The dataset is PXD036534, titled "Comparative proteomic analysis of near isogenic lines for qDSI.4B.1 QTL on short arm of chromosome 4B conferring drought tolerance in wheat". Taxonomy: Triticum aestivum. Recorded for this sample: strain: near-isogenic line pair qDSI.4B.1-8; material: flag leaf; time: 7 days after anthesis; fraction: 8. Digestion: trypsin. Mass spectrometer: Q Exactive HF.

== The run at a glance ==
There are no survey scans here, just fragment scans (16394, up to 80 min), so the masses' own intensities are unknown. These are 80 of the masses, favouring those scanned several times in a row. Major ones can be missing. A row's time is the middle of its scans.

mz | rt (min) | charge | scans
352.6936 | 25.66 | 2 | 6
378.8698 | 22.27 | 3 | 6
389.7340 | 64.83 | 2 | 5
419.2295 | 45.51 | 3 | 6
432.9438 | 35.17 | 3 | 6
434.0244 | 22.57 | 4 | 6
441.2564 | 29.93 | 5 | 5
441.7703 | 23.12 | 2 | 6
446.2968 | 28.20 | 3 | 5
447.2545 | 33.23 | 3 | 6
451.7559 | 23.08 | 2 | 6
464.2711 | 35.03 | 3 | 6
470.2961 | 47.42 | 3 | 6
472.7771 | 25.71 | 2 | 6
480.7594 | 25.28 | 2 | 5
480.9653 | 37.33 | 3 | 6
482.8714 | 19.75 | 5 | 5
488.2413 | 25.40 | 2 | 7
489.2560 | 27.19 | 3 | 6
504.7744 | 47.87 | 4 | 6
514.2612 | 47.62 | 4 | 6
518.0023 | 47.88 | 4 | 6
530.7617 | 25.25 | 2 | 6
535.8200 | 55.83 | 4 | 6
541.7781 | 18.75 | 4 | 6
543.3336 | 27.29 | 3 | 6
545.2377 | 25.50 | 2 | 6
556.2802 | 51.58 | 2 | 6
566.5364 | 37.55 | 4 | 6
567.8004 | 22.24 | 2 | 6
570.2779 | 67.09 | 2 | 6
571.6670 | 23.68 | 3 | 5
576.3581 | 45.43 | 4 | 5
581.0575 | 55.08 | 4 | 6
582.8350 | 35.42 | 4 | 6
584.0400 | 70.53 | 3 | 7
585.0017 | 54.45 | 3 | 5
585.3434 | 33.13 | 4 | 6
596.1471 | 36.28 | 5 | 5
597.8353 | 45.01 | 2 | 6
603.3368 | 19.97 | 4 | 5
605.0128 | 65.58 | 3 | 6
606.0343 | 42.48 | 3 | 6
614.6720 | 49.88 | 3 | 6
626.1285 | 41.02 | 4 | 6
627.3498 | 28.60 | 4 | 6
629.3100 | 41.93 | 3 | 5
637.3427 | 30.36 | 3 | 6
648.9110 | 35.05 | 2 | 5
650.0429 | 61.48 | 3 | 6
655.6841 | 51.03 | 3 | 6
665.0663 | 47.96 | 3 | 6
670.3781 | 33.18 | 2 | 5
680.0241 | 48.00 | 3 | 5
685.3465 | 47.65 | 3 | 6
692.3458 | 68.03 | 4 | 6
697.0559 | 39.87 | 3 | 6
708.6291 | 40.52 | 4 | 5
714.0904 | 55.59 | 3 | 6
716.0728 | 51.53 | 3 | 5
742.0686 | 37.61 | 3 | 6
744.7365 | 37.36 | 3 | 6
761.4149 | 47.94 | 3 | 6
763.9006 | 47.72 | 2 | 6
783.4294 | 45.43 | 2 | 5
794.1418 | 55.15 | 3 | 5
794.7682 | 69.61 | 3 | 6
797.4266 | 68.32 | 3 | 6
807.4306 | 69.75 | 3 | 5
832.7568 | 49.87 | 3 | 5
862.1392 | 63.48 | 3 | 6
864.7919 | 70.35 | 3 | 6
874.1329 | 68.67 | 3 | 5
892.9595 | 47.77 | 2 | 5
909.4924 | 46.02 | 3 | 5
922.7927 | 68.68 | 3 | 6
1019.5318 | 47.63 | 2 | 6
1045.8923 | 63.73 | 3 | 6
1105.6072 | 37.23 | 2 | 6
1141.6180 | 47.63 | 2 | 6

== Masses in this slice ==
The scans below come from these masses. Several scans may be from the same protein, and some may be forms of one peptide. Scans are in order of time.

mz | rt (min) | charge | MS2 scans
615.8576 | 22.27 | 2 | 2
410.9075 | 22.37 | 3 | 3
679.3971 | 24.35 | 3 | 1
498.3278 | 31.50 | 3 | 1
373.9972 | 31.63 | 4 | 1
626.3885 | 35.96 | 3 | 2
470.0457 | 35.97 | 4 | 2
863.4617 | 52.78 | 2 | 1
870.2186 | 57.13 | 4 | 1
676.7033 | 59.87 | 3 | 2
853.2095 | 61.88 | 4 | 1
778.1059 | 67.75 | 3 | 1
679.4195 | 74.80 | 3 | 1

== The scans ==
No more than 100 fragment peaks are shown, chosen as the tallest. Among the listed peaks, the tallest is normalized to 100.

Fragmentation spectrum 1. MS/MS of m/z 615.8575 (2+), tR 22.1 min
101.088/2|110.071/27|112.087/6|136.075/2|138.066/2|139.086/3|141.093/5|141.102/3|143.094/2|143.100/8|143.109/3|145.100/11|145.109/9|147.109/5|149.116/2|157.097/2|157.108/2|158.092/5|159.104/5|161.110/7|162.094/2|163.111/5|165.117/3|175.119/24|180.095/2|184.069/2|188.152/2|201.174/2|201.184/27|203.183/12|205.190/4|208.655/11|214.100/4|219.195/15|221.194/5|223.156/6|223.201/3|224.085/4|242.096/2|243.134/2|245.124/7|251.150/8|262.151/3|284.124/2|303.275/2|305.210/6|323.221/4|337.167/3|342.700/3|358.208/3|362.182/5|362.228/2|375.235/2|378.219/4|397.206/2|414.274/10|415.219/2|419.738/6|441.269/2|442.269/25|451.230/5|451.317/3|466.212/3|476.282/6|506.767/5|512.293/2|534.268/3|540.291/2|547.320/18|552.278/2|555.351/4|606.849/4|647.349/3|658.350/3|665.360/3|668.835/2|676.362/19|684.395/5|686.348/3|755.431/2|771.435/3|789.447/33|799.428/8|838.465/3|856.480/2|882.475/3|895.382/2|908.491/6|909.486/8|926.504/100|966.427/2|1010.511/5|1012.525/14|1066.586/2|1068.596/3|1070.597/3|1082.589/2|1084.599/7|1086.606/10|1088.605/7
Fragment assignments:
ion	m/z
y1	175.12
y2	262.15
y3	375.24
y4	476.28
y5	547.32
y6	676.36
y7	789.45
b1	442.27
b2	555.35
b3	684.40
b4	755.43
b4(2+)	378.22
b5	856.48
y1-H2O	157.11
y1-NH3	158.09
y2-NH3	245.12
y3-NH3	358.21
y6-H2O	658.35
y7-H2O	771.44
b5-H2O	838.47
b5-H2O(2+)	419.74
a1	414.27
precursor-H2O(2+)	606.85
internal-IEAT	415.22
immonium H	110.07
immonium R-NH3	112.09
tag ion	305.21
Best candidate: [iTRAQ8plex]-HIEATLSR
Reliability: 99%
Source protein: Uncharacterized protein (LOC123102745, A0A3B6KEP5)

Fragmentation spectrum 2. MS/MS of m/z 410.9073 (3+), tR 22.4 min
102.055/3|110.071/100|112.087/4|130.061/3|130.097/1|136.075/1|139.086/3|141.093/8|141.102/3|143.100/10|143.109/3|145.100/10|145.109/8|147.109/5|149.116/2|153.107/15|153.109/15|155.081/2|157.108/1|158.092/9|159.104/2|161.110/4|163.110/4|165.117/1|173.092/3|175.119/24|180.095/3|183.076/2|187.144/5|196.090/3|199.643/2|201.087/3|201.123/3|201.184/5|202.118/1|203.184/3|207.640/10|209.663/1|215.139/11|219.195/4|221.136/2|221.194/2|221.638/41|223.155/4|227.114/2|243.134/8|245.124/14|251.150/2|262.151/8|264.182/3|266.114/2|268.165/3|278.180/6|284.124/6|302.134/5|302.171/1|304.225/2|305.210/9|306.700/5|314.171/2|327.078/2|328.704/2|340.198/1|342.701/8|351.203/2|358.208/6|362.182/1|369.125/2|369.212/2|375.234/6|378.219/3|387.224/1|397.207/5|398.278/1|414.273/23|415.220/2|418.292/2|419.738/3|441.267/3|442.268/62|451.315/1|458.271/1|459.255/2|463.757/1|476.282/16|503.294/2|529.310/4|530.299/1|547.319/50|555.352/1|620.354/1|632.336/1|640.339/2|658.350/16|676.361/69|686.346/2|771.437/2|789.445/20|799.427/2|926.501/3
Same neutral mass as scan 1, at another charge and at about the same time. Recurring here: that scan's b4(2+), y1, y2, y3, y4, y5, y6 and y7.
Fragment assignments:
ion	m/z
y1	175.12
y2	262.15
y3	375.23
y4	476.28
y5	547.32
y6	676.36
y7	789.45
b1	442.27
b1(2+)	221.64
b2	555.35
b2(2+)	278.18
b3(2+)	342.70
b4(2+)	378.22
y1-H2O	157.11
y1-NH3	158.09
y2-NH3	245.12
y3-NH3	358.21
y4-H2O	458.27
y4-NH3	459.26
y5-H2O	529.31
y6-H2O	658.35
y7-H2O	771.44
b4-H2O(2+)	369.21
b5-H2O(2+)	419.74
a1	414.27
internal-AT-H2O	155.08
internal-AT	173.09
internal-EA-H2O	183.08
internal-TL-CO	187.14
internal-EA	201.09
internal-LS	201.12
internal-TL	215.14
internal-IE	243.13
internal-EAT-H2O	284.12
internal-EAT	302.13
internal-TLS	302.17
internal-IEA	314.17
internal-IEAT	415.22
immonium E	102.06
immonium H	110.07
immonium R-NH3	112.09
tag ion	305.21
Best candidate: [iTRAQ8plex]-HIEATLSR
Reliability: 99%
Source protein: Uncharacterized protein (LOC123102745, A0A3B6KEP5)

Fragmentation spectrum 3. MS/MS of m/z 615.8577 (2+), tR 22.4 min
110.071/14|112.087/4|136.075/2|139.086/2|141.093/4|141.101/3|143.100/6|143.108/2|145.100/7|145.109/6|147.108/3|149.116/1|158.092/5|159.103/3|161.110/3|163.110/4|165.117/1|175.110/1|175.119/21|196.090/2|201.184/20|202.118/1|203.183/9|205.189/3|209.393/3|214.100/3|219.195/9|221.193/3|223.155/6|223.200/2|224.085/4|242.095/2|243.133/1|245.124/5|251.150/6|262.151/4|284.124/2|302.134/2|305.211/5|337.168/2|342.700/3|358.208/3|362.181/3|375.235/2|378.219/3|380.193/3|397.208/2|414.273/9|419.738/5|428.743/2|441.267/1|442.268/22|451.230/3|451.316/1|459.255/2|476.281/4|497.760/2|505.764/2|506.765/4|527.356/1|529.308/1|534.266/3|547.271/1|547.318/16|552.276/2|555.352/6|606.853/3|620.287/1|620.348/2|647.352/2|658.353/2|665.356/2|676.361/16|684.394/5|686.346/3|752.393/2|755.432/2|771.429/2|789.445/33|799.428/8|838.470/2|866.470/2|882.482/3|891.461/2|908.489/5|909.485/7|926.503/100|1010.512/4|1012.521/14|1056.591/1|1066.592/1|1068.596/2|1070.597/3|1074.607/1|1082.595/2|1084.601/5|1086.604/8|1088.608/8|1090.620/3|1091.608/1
Same precursor as scan 1 and at about the same time. Recurring here: that scan's b4(2+), y1, y2, y3, y4, y5, y6 and y7.
Fragment assignments:
ion	m/z
y1	175.12
y2	262.15
y3	375.24
y4	476.28
y5	547.32
y6	676.36
y7	789.45
b1	442.27
b2	555.35
b3	684.39
b4	755.43
b4(2+)	378.22
b5(2+)	428.74
b7	1056.59
y1-NH3	158.09
y2-NH3	245.12
y3-NH3	358.21
y4-NH3	459.26
y5-H2O	529.31
y6-H2O	658.35
y7-H2O	771.43
b5-H2O	838.47
b5-H2O(2+)	419.74
a1	414.27
a2	527.36
precursor-H2O(2+)	606.85
internal-EAT-H2O	284.12
internal-EAT	302.13
immonium H	110.07
immonium R-NH3	112.09
tag ion	305.21
Best candidate: [iTRAQ8plex]-HIEATLSR
Reliability: 99%
Source protein: Uncharacterized protein (LOC123102745, A0A3B6KEP5)

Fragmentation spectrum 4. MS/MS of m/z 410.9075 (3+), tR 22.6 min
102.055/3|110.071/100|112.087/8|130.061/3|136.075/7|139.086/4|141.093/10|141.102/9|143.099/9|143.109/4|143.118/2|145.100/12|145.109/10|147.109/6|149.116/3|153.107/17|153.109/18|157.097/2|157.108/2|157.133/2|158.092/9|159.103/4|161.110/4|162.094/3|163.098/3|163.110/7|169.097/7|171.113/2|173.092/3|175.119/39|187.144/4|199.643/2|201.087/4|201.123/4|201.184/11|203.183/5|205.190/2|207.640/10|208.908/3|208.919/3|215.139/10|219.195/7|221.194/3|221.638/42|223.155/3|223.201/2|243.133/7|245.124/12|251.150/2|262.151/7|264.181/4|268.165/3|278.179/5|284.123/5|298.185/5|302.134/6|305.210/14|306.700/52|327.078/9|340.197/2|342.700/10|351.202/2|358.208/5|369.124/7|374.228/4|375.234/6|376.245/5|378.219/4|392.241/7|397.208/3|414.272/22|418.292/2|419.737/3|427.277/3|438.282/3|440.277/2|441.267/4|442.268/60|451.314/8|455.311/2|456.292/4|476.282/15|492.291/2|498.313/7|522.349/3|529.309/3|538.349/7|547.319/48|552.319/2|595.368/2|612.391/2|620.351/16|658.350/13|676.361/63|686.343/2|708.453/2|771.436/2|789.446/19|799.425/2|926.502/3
Same neutral mass as scan 3, at another charge and at about the same time. The peaks in common include scan 3's b4(2+), y1, y2, y3, y4, y5, y6 and y7.
Fragment assignments:
ion	m/z
y1	175.12
y2	262.15
y3	375.23
y4	476.28
y5	547.32
y6	676.36
y7	789.45
b1	442.27
b1(2+)	221.64
b2(2+)	278.18
b3(2+)	342.70
b4(2+)	378.22
y1-H2O	157.11
y1-NH3	158.09
y2-NH3	245.12
y3-NH3	358.21
y5-H2O	529.31
y6-H2O	658.35
y7-H2O	771.44
b5-H2O(2+)	419.74
a1	414.27
internal-AT	173.09
internal-TL-CO	187.14
internal-EA	201.09
internal-LS	201.12
internal-TL	215.14
internal-IE	243.13
internal-EAT-H2O	284.12
internal-EAT	302.13
immonium E	102.06
immonium H	110.07
immonium R-NH3	112.09
tag ion	305.21
Best candidate: [iTRAQ8plex]-HIEATLSR
Reliability: 99%
Source protein: Uncharacterized protein (LOC123102745, A0A3B6KEP5)

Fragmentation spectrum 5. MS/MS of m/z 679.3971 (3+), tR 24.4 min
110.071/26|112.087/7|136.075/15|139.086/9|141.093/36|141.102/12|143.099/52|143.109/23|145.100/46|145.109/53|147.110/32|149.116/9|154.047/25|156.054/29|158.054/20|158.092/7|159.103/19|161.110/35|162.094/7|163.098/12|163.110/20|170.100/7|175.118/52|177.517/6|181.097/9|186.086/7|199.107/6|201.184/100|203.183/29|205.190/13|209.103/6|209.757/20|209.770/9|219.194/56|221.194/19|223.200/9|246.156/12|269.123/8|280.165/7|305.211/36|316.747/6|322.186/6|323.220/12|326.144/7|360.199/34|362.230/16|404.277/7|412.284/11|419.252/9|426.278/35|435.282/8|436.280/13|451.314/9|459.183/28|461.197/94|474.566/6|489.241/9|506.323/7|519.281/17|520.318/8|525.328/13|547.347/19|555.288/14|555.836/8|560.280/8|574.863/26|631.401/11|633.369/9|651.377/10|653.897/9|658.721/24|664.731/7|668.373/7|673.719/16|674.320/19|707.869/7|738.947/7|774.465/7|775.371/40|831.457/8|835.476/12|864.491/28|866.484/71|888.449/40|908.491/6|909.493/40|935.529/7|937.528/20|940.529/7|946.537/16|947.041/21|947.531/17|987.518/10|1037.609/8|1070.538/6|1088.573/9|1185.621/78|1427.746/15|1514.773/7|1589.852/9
Fragment assignments:
ion	m/z
y1	175.12
y3	360.20
y4	489.24
y5	560.28
y6	674.32
y7	775.37
y8	888.45
y9	987.52
y10	1088.57
y11	1185.62
b1	362.23
b2	419.25
b3(2+)	426.28
b5(2+)	525.33
b6(2+)	574.86
b7(2+)	631.40
b9(2+)	738.95
b10(2+)	774.47
y1-NH3	158.09
y10-H2O	1070.54
precursor-NH3(3+)	673.72
immonium R-NH3	112.09
tag ion	305.21
Best candidate: [iTRAQ8plex]-GGK[iTRAQ8plex]PTVITNAEGQR
Reliability: 99%
Source protein: Uncharacterized protein (LOC123102745, A0A3B6KEP5)

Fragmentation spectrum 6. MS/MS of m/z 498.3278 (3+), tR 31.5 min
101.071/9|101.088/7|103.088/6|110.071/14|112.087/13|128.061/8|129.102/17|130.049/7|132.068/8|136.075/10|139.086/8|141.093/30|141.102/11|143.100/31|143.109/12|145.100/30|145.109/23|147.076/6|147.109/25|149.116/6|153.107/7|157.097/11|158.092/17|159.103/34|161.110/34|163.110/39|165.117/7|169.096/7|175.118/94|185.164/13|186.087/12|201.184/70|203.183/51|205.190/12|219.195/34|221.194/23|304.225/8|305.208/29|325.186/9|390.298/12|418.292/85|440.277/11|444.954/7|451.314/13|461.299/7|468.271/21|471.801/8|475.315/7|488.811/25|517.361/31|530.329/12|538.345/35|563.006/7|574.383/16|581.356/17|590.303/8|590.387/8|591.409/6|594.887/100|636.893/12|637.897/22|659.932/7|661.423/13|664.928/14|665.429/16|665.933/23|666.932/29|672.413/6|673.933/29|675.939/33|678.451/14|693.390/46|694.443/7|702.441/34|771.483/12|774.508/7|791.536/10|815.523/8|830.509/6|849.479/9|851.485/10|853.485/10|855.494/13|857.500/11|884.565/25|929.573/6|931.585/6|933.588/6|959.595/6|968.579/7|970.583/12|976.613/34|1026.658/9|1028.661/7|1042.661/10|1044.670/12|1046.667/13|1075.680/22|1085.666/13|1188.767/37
Fragment assignments:
ion	m/z
y1	175.12
y3	678.45
y4	791.54
y6	976.61
y6(2+)	488.81
y7	1075.68
y7(2+)	538.35
b1	418.29
b2	517.36
b3	574.38
b4	702.44
b5	815.52
b7(2+)	659.93
y1-NH3	158.09
y2-NH3	590.39
y3-NH3	661.42
y4-NH3	774.51
y6-NH3	959.60
a1	390.30
immonium Q	101.07
immonium R-NH3	112.09
tag ion	305.21
Best candidate: [iTRAQ8plex]-LVGQIAK[iTRAQ8plex]R
Reliability: 98%
Source protein: Uncharacterized protein (LOC123102745, A0A3B6KEP5)

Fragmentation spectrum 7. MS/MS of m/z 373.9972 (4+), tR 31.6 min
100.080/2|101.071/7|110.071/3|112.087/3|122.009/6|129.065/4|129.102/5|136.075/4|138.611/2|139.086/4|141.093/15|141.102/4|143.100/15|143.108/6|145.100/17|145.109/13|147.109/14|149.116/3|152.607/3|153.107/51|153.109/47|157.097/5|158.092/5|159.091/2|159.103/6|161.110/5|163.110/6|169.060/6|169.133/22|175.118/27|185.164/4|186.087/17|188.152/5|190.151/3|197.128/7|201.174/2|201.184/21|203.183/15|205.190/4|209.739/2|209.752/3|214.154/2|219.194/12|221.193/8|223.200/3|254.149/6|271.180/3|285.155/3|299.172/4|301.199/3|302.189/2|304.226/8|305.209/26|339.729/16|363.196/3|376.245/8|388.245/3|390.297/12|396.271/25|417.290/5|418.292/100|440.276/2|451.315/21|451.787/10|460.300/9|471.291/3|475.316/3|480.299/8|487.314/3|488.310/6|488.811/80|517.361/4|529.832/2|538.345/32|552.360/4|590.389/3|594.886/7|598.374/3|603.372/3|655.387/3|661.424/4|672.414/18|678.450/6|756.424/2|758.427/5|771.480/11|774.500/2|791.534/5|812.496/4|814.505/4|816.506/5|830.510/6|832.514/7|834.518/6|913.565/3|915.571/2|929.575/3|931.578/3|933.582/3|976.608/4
Same neutral mass as scan 6, at another charge and at about the same time. Shared peaks include scan 6's b1, b2, y1, y3, y4, y6, y6(2+) and y7(2+).
Fragment assignments:
ion	m/z
y1	175.12
y3	678.45
y3(2+)	339.73
y4	791.53
y4(2+)	396.27
y5(2+)	460.30
y6	976.61
y6(2+)	488.81
y7(2+)	538.35
b1	418.29
b2	517.36
y1-NH3	158.09
y2-NH3	590.39
y3-NH3	661.42
y4-NH3	774.50
y5-NH3(2+)	451.79
y6-NH3(2+)	480.30
y7-NH3(2+)	529.83
a1	390.30
internal-VGQ	285.16
immonium Q	101.07
immonium R-NH3	112.09
tag ion	305.21
Best candidate: [iTRAQ8plex]-LVGQIAK[iTRAQ8plex]R
Reliability: 90%
Source protein: Uncharacterized protein (LOC123102745, A0A3B6KEP5)

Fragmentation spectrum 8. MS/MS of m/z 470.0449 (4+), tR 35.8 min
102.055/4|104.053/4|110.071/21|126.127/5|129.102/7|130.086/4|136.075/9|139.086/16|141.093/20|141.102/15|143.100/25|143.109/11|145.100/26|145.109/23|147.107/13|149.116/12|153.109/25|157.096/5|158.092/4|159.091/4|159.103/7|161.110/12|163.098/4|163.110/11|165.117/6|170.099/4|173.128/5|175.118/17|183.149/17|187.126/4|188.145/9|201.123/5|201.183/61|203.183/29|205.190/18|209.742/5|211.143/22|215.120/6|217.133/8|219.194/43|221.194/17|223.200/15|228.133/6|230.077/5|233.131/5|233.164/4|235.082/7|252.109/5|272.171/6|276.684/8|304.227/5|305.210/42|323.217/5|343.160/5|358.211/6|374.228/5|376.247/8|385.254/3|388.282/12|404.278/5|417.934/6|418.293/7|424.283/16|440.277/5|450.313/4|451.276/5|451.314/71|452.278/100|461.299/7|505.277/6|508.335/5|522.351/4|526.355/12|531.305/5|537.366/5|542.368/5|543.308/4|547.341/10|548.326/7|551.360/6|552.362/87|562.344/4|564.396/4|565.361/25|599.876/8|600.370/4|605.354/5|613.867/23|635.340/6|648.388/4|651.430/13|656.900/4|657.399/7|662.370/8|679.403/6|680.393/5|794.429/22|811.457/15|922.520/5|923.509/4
Fragment assignments:
ion	m/z
y1	451.31
y2	552.36
y2(2+)	276.68
y3	651.43
y4(2+)	542.37
y5(2+)	599.88
y6(2+)	656.90
b1	452.28
b2	565.36
b3	679.40
b4	794.43
b5(2+)	613.87
y6-NH3(2+)	648.39
b3-NH3	662.37
b5-NH3(2+)	605.35
a1	424.28
a2	537.37
internal-LND	343.16
tag ion	305.21
y6(2+) isotope	657.40
Best candidate: [iTRAQ8plex]-FLNDK[iTRAQ8plex]VTK[iTRAQ8plex]
Reliability: 99%
Source protein: a variant or close relative of Uncharacterized protein (LOC123102745, A0A3B6KEP5)

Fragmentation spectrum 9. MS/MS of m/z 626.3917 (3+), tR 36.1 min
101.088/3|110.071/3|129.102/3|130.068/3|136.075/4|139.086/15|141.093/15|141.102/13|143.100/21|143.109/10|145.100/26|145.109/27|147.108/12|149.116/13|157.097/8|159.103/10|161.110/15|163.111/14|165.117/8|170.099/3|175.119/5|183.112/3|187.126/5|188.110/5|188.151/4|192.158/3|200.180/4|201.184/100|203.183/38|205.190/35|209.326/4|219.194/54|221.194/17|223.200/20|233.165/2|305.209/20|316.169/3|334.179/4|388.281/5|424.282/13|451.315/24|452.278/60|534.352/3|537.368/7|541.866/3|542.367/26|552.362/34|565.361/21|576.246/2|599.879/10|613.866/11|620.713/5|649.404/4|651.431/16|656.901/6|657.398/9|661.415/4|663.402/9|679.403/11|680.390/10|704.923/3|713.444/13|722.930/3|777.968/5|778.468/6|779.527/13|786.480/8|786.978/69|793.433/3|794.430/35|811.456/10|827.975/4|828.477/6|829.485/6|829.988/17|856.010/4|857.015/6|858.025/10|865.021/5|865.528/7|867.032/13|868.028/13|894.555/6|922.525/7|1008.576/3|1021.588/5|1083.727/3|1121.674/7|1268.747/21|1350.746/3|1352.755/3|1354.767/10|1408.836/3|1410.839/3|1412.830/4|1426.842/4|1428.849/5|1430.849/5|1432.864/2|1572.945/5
Same neutral mass as scan 8, in a different charge state and at about the same time. Shared peaks include that scan's b4, b5(2+), y1, y2, y3, y4(2+), y5(2+) and y6(2+).
Fragment assignments:
ion	m/z
y1	451.32
y2	552.36
y3	651.43
y4	1083.73
y4(2+)	542.37
y5(2+)	599.88
y6(2+)	656.90
y7(2+)	713.44
b1	452.28
b2	565.36
b3	679.40
b4	794.43
b5(2+)	613.87
b6(2+)	663.40
b7	1426.84
y2-H2O	534.35
b7-H2O	1408.84
b7-H2O(2+)	704.92
a1	424.28
a2	537.37
precursor-NH3(3+)	620.71
tag ion	305.21
y6(2+) isotope	657.40
Best candidate: [iTRAQ8plex]-FLNDK[iTRAQ8plex]VTK[iTRAQ8plex]
Reliability: 99%
Source protein: a variant or close relative of Uncharacterized protein (LOC123102745, A0A3B6KEP5)

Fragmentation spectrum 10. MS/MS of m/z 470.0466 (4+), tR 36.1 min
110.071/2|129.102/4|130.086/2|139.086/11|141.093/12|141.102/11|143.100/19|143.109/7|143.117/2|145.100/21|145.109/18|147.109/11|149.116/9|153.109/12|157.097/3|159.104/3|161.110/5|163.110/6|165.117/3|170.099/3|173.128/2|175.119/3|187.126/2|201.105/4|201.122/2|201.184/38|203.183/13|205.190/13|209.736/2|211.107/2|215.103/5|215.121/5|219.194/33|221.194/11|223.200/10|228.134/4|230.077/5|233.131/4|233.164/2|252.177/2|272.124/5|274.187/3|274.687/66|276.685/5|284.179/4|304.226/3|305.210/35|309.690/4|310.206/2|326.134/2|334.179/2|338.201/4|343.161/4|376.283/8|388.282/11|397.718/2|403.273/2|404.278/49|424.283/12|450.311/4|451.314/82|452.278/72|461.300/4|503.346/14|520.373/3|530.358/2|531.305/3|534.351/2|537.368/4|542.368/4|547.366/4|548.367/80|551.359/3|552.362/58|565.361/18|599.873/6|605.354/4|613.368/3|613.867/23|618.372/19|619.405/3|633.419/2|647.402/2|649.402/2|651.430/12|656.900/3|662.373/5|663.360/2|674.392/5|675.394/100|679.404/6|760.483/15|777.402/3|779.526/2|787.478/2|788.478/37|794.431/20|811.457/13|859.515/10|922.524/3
The same neutral mass as scan 9, in a different charge state and at about the same time. Recurring here: that scan's b3, b4, b5(2+), y1, y2, y3, y4(2+) and y6(2+).
Fragment assignments:
ion	m/z
y1	451.31
y2	552.36
y2(2+)	276.69
y3	651.43
y4(2+)	542.37
y6(2+)	656.90
b1	452.28
b2	565.36
b3	679.40
b4	794.43
b5(2+)	613.87
y2-H2O	534.35
y3-H2O	633.42
b3-NH3	662.37
b4-NH3	777.40
b5-NH3(2+)	605.35
a1	424.28
a2	537.37
internal-LND	343.16
internal-DK[iTRAQ8plex]V	647.40
tag ion	305.21
Best candidate: [iTRAQ8plex]-FLNDK[iTRAQ8plex]VTK[iTRAQ8plex]
Reliability: 99%
Source protein: a variant or close relative of Uncharacterized protein (LOC123102745, A0A3B6KEP5)
Probable co-eluting peptide: [iTRAQ8plex]-VVDGLAPK[iTRAQ8plex], charge 3, m/z 469.63; its peaks: b2 503.35, y2 548.37, b3 618.37, y3 619.41, b4 675.39, b5 788.48, b6 859.52

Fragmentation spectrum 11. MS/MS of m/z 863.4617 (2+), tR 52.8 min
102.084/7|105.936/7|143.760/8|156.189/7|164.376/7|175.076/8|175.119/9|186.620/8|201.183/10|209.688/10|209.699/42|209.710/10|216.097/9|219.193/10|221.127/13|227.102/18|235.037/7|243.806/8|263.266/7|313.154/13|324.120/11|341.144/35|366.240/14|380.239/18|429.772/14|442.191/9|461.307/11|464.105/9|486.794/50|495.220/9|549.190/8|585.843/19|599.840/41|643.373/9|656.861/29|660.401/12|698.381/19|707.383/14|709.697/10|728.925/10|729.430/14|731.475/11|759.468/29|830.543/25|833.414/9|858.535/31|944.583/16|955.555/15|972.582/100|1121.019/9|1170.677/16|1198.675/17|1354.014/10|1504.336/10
Fragment assignments:
ion	m/z
y2	313.15
b1	461.31
b3	660.40
b4	759.47
b5	858.54
b6	972.58
b6(2+)	486.79
b8	1198.68
b8(2+)	599.84
b9(2+)	656.86
b10(2+)	707.38
b3-NH3	643.37
b6-NH3	955.56
b10-H2O(2+)	698.38
a4	731.48
a5	830.54
a6	944.58
a8	1170.68
internal-NT	216.10
internal-PE	227.10
internal-NPE	341.14
internal-PENT	442.19
Best candidate: [iTRAQ8plex]-RQAVVNPENTFF
Reliability: 99%
Source protein: Uncharacterized protein (LOC123102745, A0A3B6KEP5)

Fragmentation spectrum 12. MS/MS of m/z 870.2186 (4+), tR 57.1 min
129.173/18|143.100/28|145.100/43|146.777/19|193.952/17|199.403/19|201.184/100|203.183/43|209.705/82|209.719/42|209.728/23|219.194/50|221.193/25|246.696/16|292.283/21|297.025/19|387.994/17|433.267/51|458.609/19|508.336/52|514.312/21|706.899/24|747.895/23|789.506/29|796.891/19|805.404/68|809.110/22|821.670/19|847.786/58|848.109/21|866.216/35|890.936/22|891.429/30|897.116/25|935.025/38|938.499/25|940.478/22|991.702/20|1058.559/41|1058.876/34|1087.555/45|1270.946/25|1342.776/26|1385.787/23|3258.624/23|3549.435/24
Fragment assignments:
ion	m/z
y2	508.34
y5	789.51
y6	938.50
y12(2+)	935.03
b1	433.27
b10(2+)	747.90
b11(2+)	805.40
b13(2+)	890.94
b14(2+)	940.48
b16(3+)	809.11
b18(3+)	897.12
b11-NH3(2+)	796.89
Best candidate: [iTRAQ8plex]-QVSYNVVRDEN[Deamidated]GNVK[iTRAQ8plex]LDC[Methylthio]PAIGK[iTRAQ8plex]
Reliability: 90%
Source protein: Uncharacterized protein (LOC123102745, A0A3B6KEP5)

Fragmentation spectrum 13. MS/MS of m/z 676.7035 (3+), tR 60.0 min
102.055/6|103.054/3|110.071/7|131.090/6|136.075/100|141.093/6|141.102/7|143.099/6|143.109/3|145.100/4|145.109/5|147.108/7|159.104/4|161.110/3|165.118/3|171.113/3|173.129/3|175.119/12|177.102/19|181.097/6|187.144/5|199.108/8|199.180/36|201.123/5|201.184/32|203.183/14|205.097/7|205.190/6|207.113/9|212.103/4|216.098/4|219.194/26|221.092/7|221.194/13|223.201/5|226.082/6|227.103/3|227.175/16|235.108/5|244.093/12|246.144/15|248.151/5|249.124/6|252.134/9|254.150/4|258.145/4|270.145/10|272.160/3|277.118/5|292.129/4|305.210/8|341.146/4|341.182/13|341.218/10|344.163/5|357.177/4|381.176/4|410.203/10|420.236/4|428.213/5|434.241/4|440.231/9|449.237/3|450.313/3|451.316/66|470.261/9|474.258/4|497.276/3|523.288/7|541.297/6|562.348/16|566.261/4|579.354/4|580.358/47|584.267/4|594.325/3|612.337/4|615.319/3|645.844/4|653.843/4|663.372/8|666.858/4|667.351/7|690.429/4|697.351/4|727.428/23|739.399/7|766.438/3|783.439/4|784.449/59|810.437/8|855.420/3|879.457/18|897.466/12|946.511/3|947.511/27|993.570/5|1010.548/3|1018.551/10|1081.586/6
Fragment assignments:
ion	m/z
y1	451.32
y2	580.36
y3	727.43
y4	784.45
y5	947.51
y5(2+)	474.26
y6	1018.55
b2	227.18
b3	341.22
b4	470.26
b7	739.40
b8	810.44
b9	897.47
b10	1010.55
b11	1081.59
y2-H2O	562.35
y4-H2O	766.44
b9-H2O	879.46
a2	199.18
internal-PT-CO	171.11
internal-SL-CO	173.13
internal-GF-CO	177.10
internal-PT-H2O	181.10
internal-PT	199.11
internal-SL	201.12
internal-GF	205.10
internal-AY-CO	207.11
internal-NE-CO	216.10
internal-YG	221.09
internal-NE-H2O	226.08
internal-EP	227.10
internal-AY	235.11
internal-NE	244.09
internal-FE-CO	249.12
internal-PTA-H2O	252.13
internal-ASL-H2O	254.15
internal-PTA	270.15
internal-ASL	272.16
internal-FE	277.12
internal-AYG	292.13
internal-NEP	341.15
internal-PTAA	341.18
internal-INE	357.18
internal-PTAAS	428.21
internal-PTAASL	541.30
immonium E	102.06
immonium Y	136.08
tag ion	305.21
Best candidate: IINEPTAASLAYGFEK[iTRAQ8plex]
Reliability: 99%
Source protein: Uncharacterized protein (LOC123102745, A0A3B6KEP5)

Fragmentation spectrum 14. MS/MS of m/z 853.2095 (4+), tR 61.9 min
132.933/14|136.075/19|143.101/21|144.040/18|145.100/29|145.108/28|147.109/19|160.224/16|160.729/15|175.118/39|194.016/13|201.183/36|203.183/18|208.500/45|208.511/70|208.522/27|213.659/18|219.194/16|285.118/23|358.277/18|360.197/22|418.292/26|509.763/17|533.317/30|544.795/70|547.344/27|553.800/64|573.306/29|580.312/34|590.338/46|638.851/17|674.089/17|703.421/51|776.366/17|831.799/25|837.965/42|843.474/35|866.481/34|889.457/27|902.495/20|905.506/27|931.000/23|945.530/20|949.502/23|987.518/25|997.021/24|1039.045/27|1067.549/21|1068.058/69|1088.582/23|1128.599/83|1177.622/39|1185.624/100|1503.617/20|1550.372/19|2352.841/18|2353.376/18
Relative to scan 5, this peptide measures about 1373.64 Da heavier. Recurring here: that scan's y1, y3, y9, y10 and y11.
Fragment assignments:
ion	m/z
y1	175.12
y3	360.20
y9	987.52
y10	1088.58
y10(2+)	544.80
y11	1185.62
y13(2+)	837.97
y14(2+)	866.48
y15(2+)	931.00
y18(2+)	1067.55
b1	418.29
b2	533.32
b4	703.42
b6	905.51
b9	1177.62
internal-GGK[iTRAQ8plex]	547.34
Best candidate: [iTRAQ8plex]-IDLGTTNSAVAAMEGGK[iTRAQ8plex]PTVITNAEGQR
Reliability: 85%
Source protein: Uncharacterized protein (LOC123102745, A0A3B6KEP5)

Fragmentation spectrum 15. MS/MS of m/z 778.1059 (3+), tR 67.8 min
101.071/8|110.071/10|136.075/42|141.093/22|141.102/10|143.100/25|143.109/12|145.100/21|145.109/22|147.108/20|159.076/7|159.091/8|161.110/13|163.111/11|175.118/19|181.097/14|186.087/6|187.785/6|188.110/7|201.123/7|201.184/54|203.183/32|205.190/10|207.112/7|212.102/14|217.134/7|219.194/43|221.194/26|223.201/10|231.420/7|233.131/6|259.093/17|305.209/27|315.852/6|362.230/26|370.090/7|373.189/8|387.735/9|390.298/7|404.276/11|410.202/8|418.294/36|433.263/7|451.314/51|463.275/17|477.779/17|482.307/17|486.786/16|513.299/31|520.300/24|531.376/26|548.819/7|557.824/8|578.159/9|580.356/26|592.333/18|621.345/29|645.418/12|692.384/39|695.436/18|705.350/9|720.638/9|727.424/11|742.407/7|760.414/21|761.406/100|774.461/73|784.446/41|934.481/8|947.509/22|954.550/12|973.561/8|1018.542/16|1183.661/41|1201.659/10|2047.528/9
Compared with scan 13, this peptide measures about 304.21 Da heavier. The peaks in common include scan 13's y1, y2, y3, y4, y5 and y6. Shifted by that mass: that scan's b2 to 531.38, b3 to 645.42, b4 to 774.46, b9 to 1201.66.
Fragment assignments:
ion	m/z
y1	451.31
y2	580.36
y3	727.42
y4	784.45
y5	947.51
y6	1018.54
b1	418.29
b2	531.38
b3	645.42
b4	774.46
b9	1201.66
b6-H2O	954.55
b9-H2O	1183.66
a1	390.30
immonium Y	136.08
tag ion	305.21
Best candidate: [iTRAQ8plex]-IINEPTAASLAYGFEK[iTRAQ8plex]
Reliability: 99%
Source protein: Uncharacterized protein (LOC123102745, A0A3B6KEP5)

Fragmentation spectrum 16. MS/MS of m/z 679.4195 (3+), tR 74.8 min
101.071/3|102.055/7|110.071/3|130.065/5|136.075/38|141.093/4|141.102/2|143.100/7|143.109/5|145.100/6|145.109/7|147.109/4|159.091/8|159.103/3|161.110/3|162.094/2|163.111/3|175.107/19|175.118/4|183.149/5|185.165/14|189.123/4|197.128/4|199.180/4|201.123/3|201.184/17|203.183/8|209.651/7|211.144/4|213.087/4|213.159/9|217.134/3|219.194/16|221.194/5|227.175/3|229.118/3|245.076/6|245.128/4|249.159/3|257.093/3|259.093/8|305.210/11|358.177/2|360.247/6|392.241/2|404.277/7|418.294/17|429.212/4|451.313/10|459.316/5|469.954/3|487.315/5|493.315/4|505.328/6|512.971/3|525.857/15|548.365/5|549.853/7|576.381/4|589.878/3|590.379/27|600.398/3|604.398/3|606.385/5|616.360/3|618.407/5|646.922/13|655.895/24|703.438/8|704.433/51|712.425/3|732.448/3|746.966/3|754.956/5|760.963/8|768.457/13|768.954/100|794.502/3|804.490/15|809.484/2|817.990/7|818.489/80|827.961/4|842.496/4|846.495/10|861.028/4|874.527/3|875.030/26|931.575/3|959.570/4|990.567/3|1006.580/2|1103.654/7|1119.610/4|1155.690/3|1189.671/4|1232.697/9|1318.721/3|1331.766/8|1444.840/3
Fragment assignments:
ion	m/z
y2	175.11
b1	418.29
b2	505.33
b3	618.41
b4(2+)	525.86
b5(2+)	590.38
b6(2+)	646.92
b7(2+)	704.43
b8(2+)	768.95
b9(2+)	818.49
b10(2+)	875.03
b11(2+)	931.58
b2-H2O	487.32
b3-H2O	600.40
b9-H2O(2+)	809.48
internal-VI-CO	185.17
internal-IL-CO	199.18
internal-SL	201.12
internal-VI	213.16
internal-IL	227.18
internal-ID	229.12
internal-DE	245.08
immonium E	102.06
tag ion	305.21
Best candidate: [iTRAQ8plex]-LSLK[iTRAQ8plex]EIDEVILVG
Reliability: 99%
Source protein: a variant or close relative of Uncharacterized protein (LOC123102745, A0A3B6KEP5)

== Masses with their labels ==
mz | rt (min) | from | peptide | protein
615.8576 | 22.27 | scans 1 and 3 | [iTRAQ8plex]-HIEATLSR | Uncharacterized protein (A0A3B6KEP5)
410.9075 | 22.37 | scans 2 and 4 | [iTRAQ8plex]-HIEATLSR | Uncharacterized protein (A0A3B6KEP5)
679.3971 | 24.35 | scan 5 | [iTRAQ8plex]-GGK[iTRAQ8plex]PTVITNAEGQR | Uncharacterized protein (A0A3B6KEP5)
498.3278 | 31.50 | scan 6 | [iTRAQ8plex]-LVGQIAK[iTRAQ8plex]R | Uncharacterized protein (A0A3B6KEP5)
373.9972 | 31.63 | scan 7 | [iTRAQ8plex]-LVGQIAK[iTRAQ8plex]R | Uncharacterized protein (A0A3B6KEP5)
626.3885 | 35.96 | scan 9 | [iTRAQ8plex]-FLNDK[iTRAQ8plex]VTK[iTRAQ8plex] | a variant or close relative of Uncharacterized protein (A0A3B6KEP5)
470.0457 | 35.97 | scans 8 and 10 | [iTRAQ8plex]-FLNDK[iTRAQ8plex]VTK[iTRAQ8plex] | a variant or close relative of Uncharacterized protein (A0A3B6KEP5)
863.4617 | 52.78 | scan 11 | [iTRAQ8plex]-RQAVVNPENTFF | Uncharacterized protein (A0A3B6KEP5)
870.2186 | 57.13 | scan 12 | [iTRAQ8plex]-QVSYNVVRDEN[Deamidated]GNVK[iTRAQ8plex]LDC[Methylthio]PAIGK[iTRAQ8plex] | Uncharacterized protein (A0A3B6KEP5)
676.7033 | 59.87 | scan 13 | IINEPTAASLAYGFEK[iTRAQ8plex] | Uncharacterized protein (A0A3B6KEP5)
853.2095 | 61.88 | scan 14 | [iTRAQ8plex]-IDLGTTNSAVAAMEGGK[iTRAQ8plex]PTVITNAEGQR | Uncharacterized protein (A0A3B6KEP5)
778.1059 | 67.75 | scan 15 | [iTRAQ8plex]-IINEPTAASLAYGFEK[iTRAQ8plex] | Uncharacterized protein (A0A3B6KEP5)
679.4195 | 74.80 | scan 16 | [iTRAQ8plex]-LSLK[iTRAQ8plex]EIDEVILVG | a variant or close relative of Uncharacterized protein (A0A3B6KEP5)

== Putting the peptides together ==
- Scans 1, 2, 3, 4, 5, 6, 7, 8, 9, 10, 11, 12, 13, 14, 15 and 16: 9 peptides of Uncharacterized protein (LOC123102745, A0A3B6KEP5) or of its close relatives.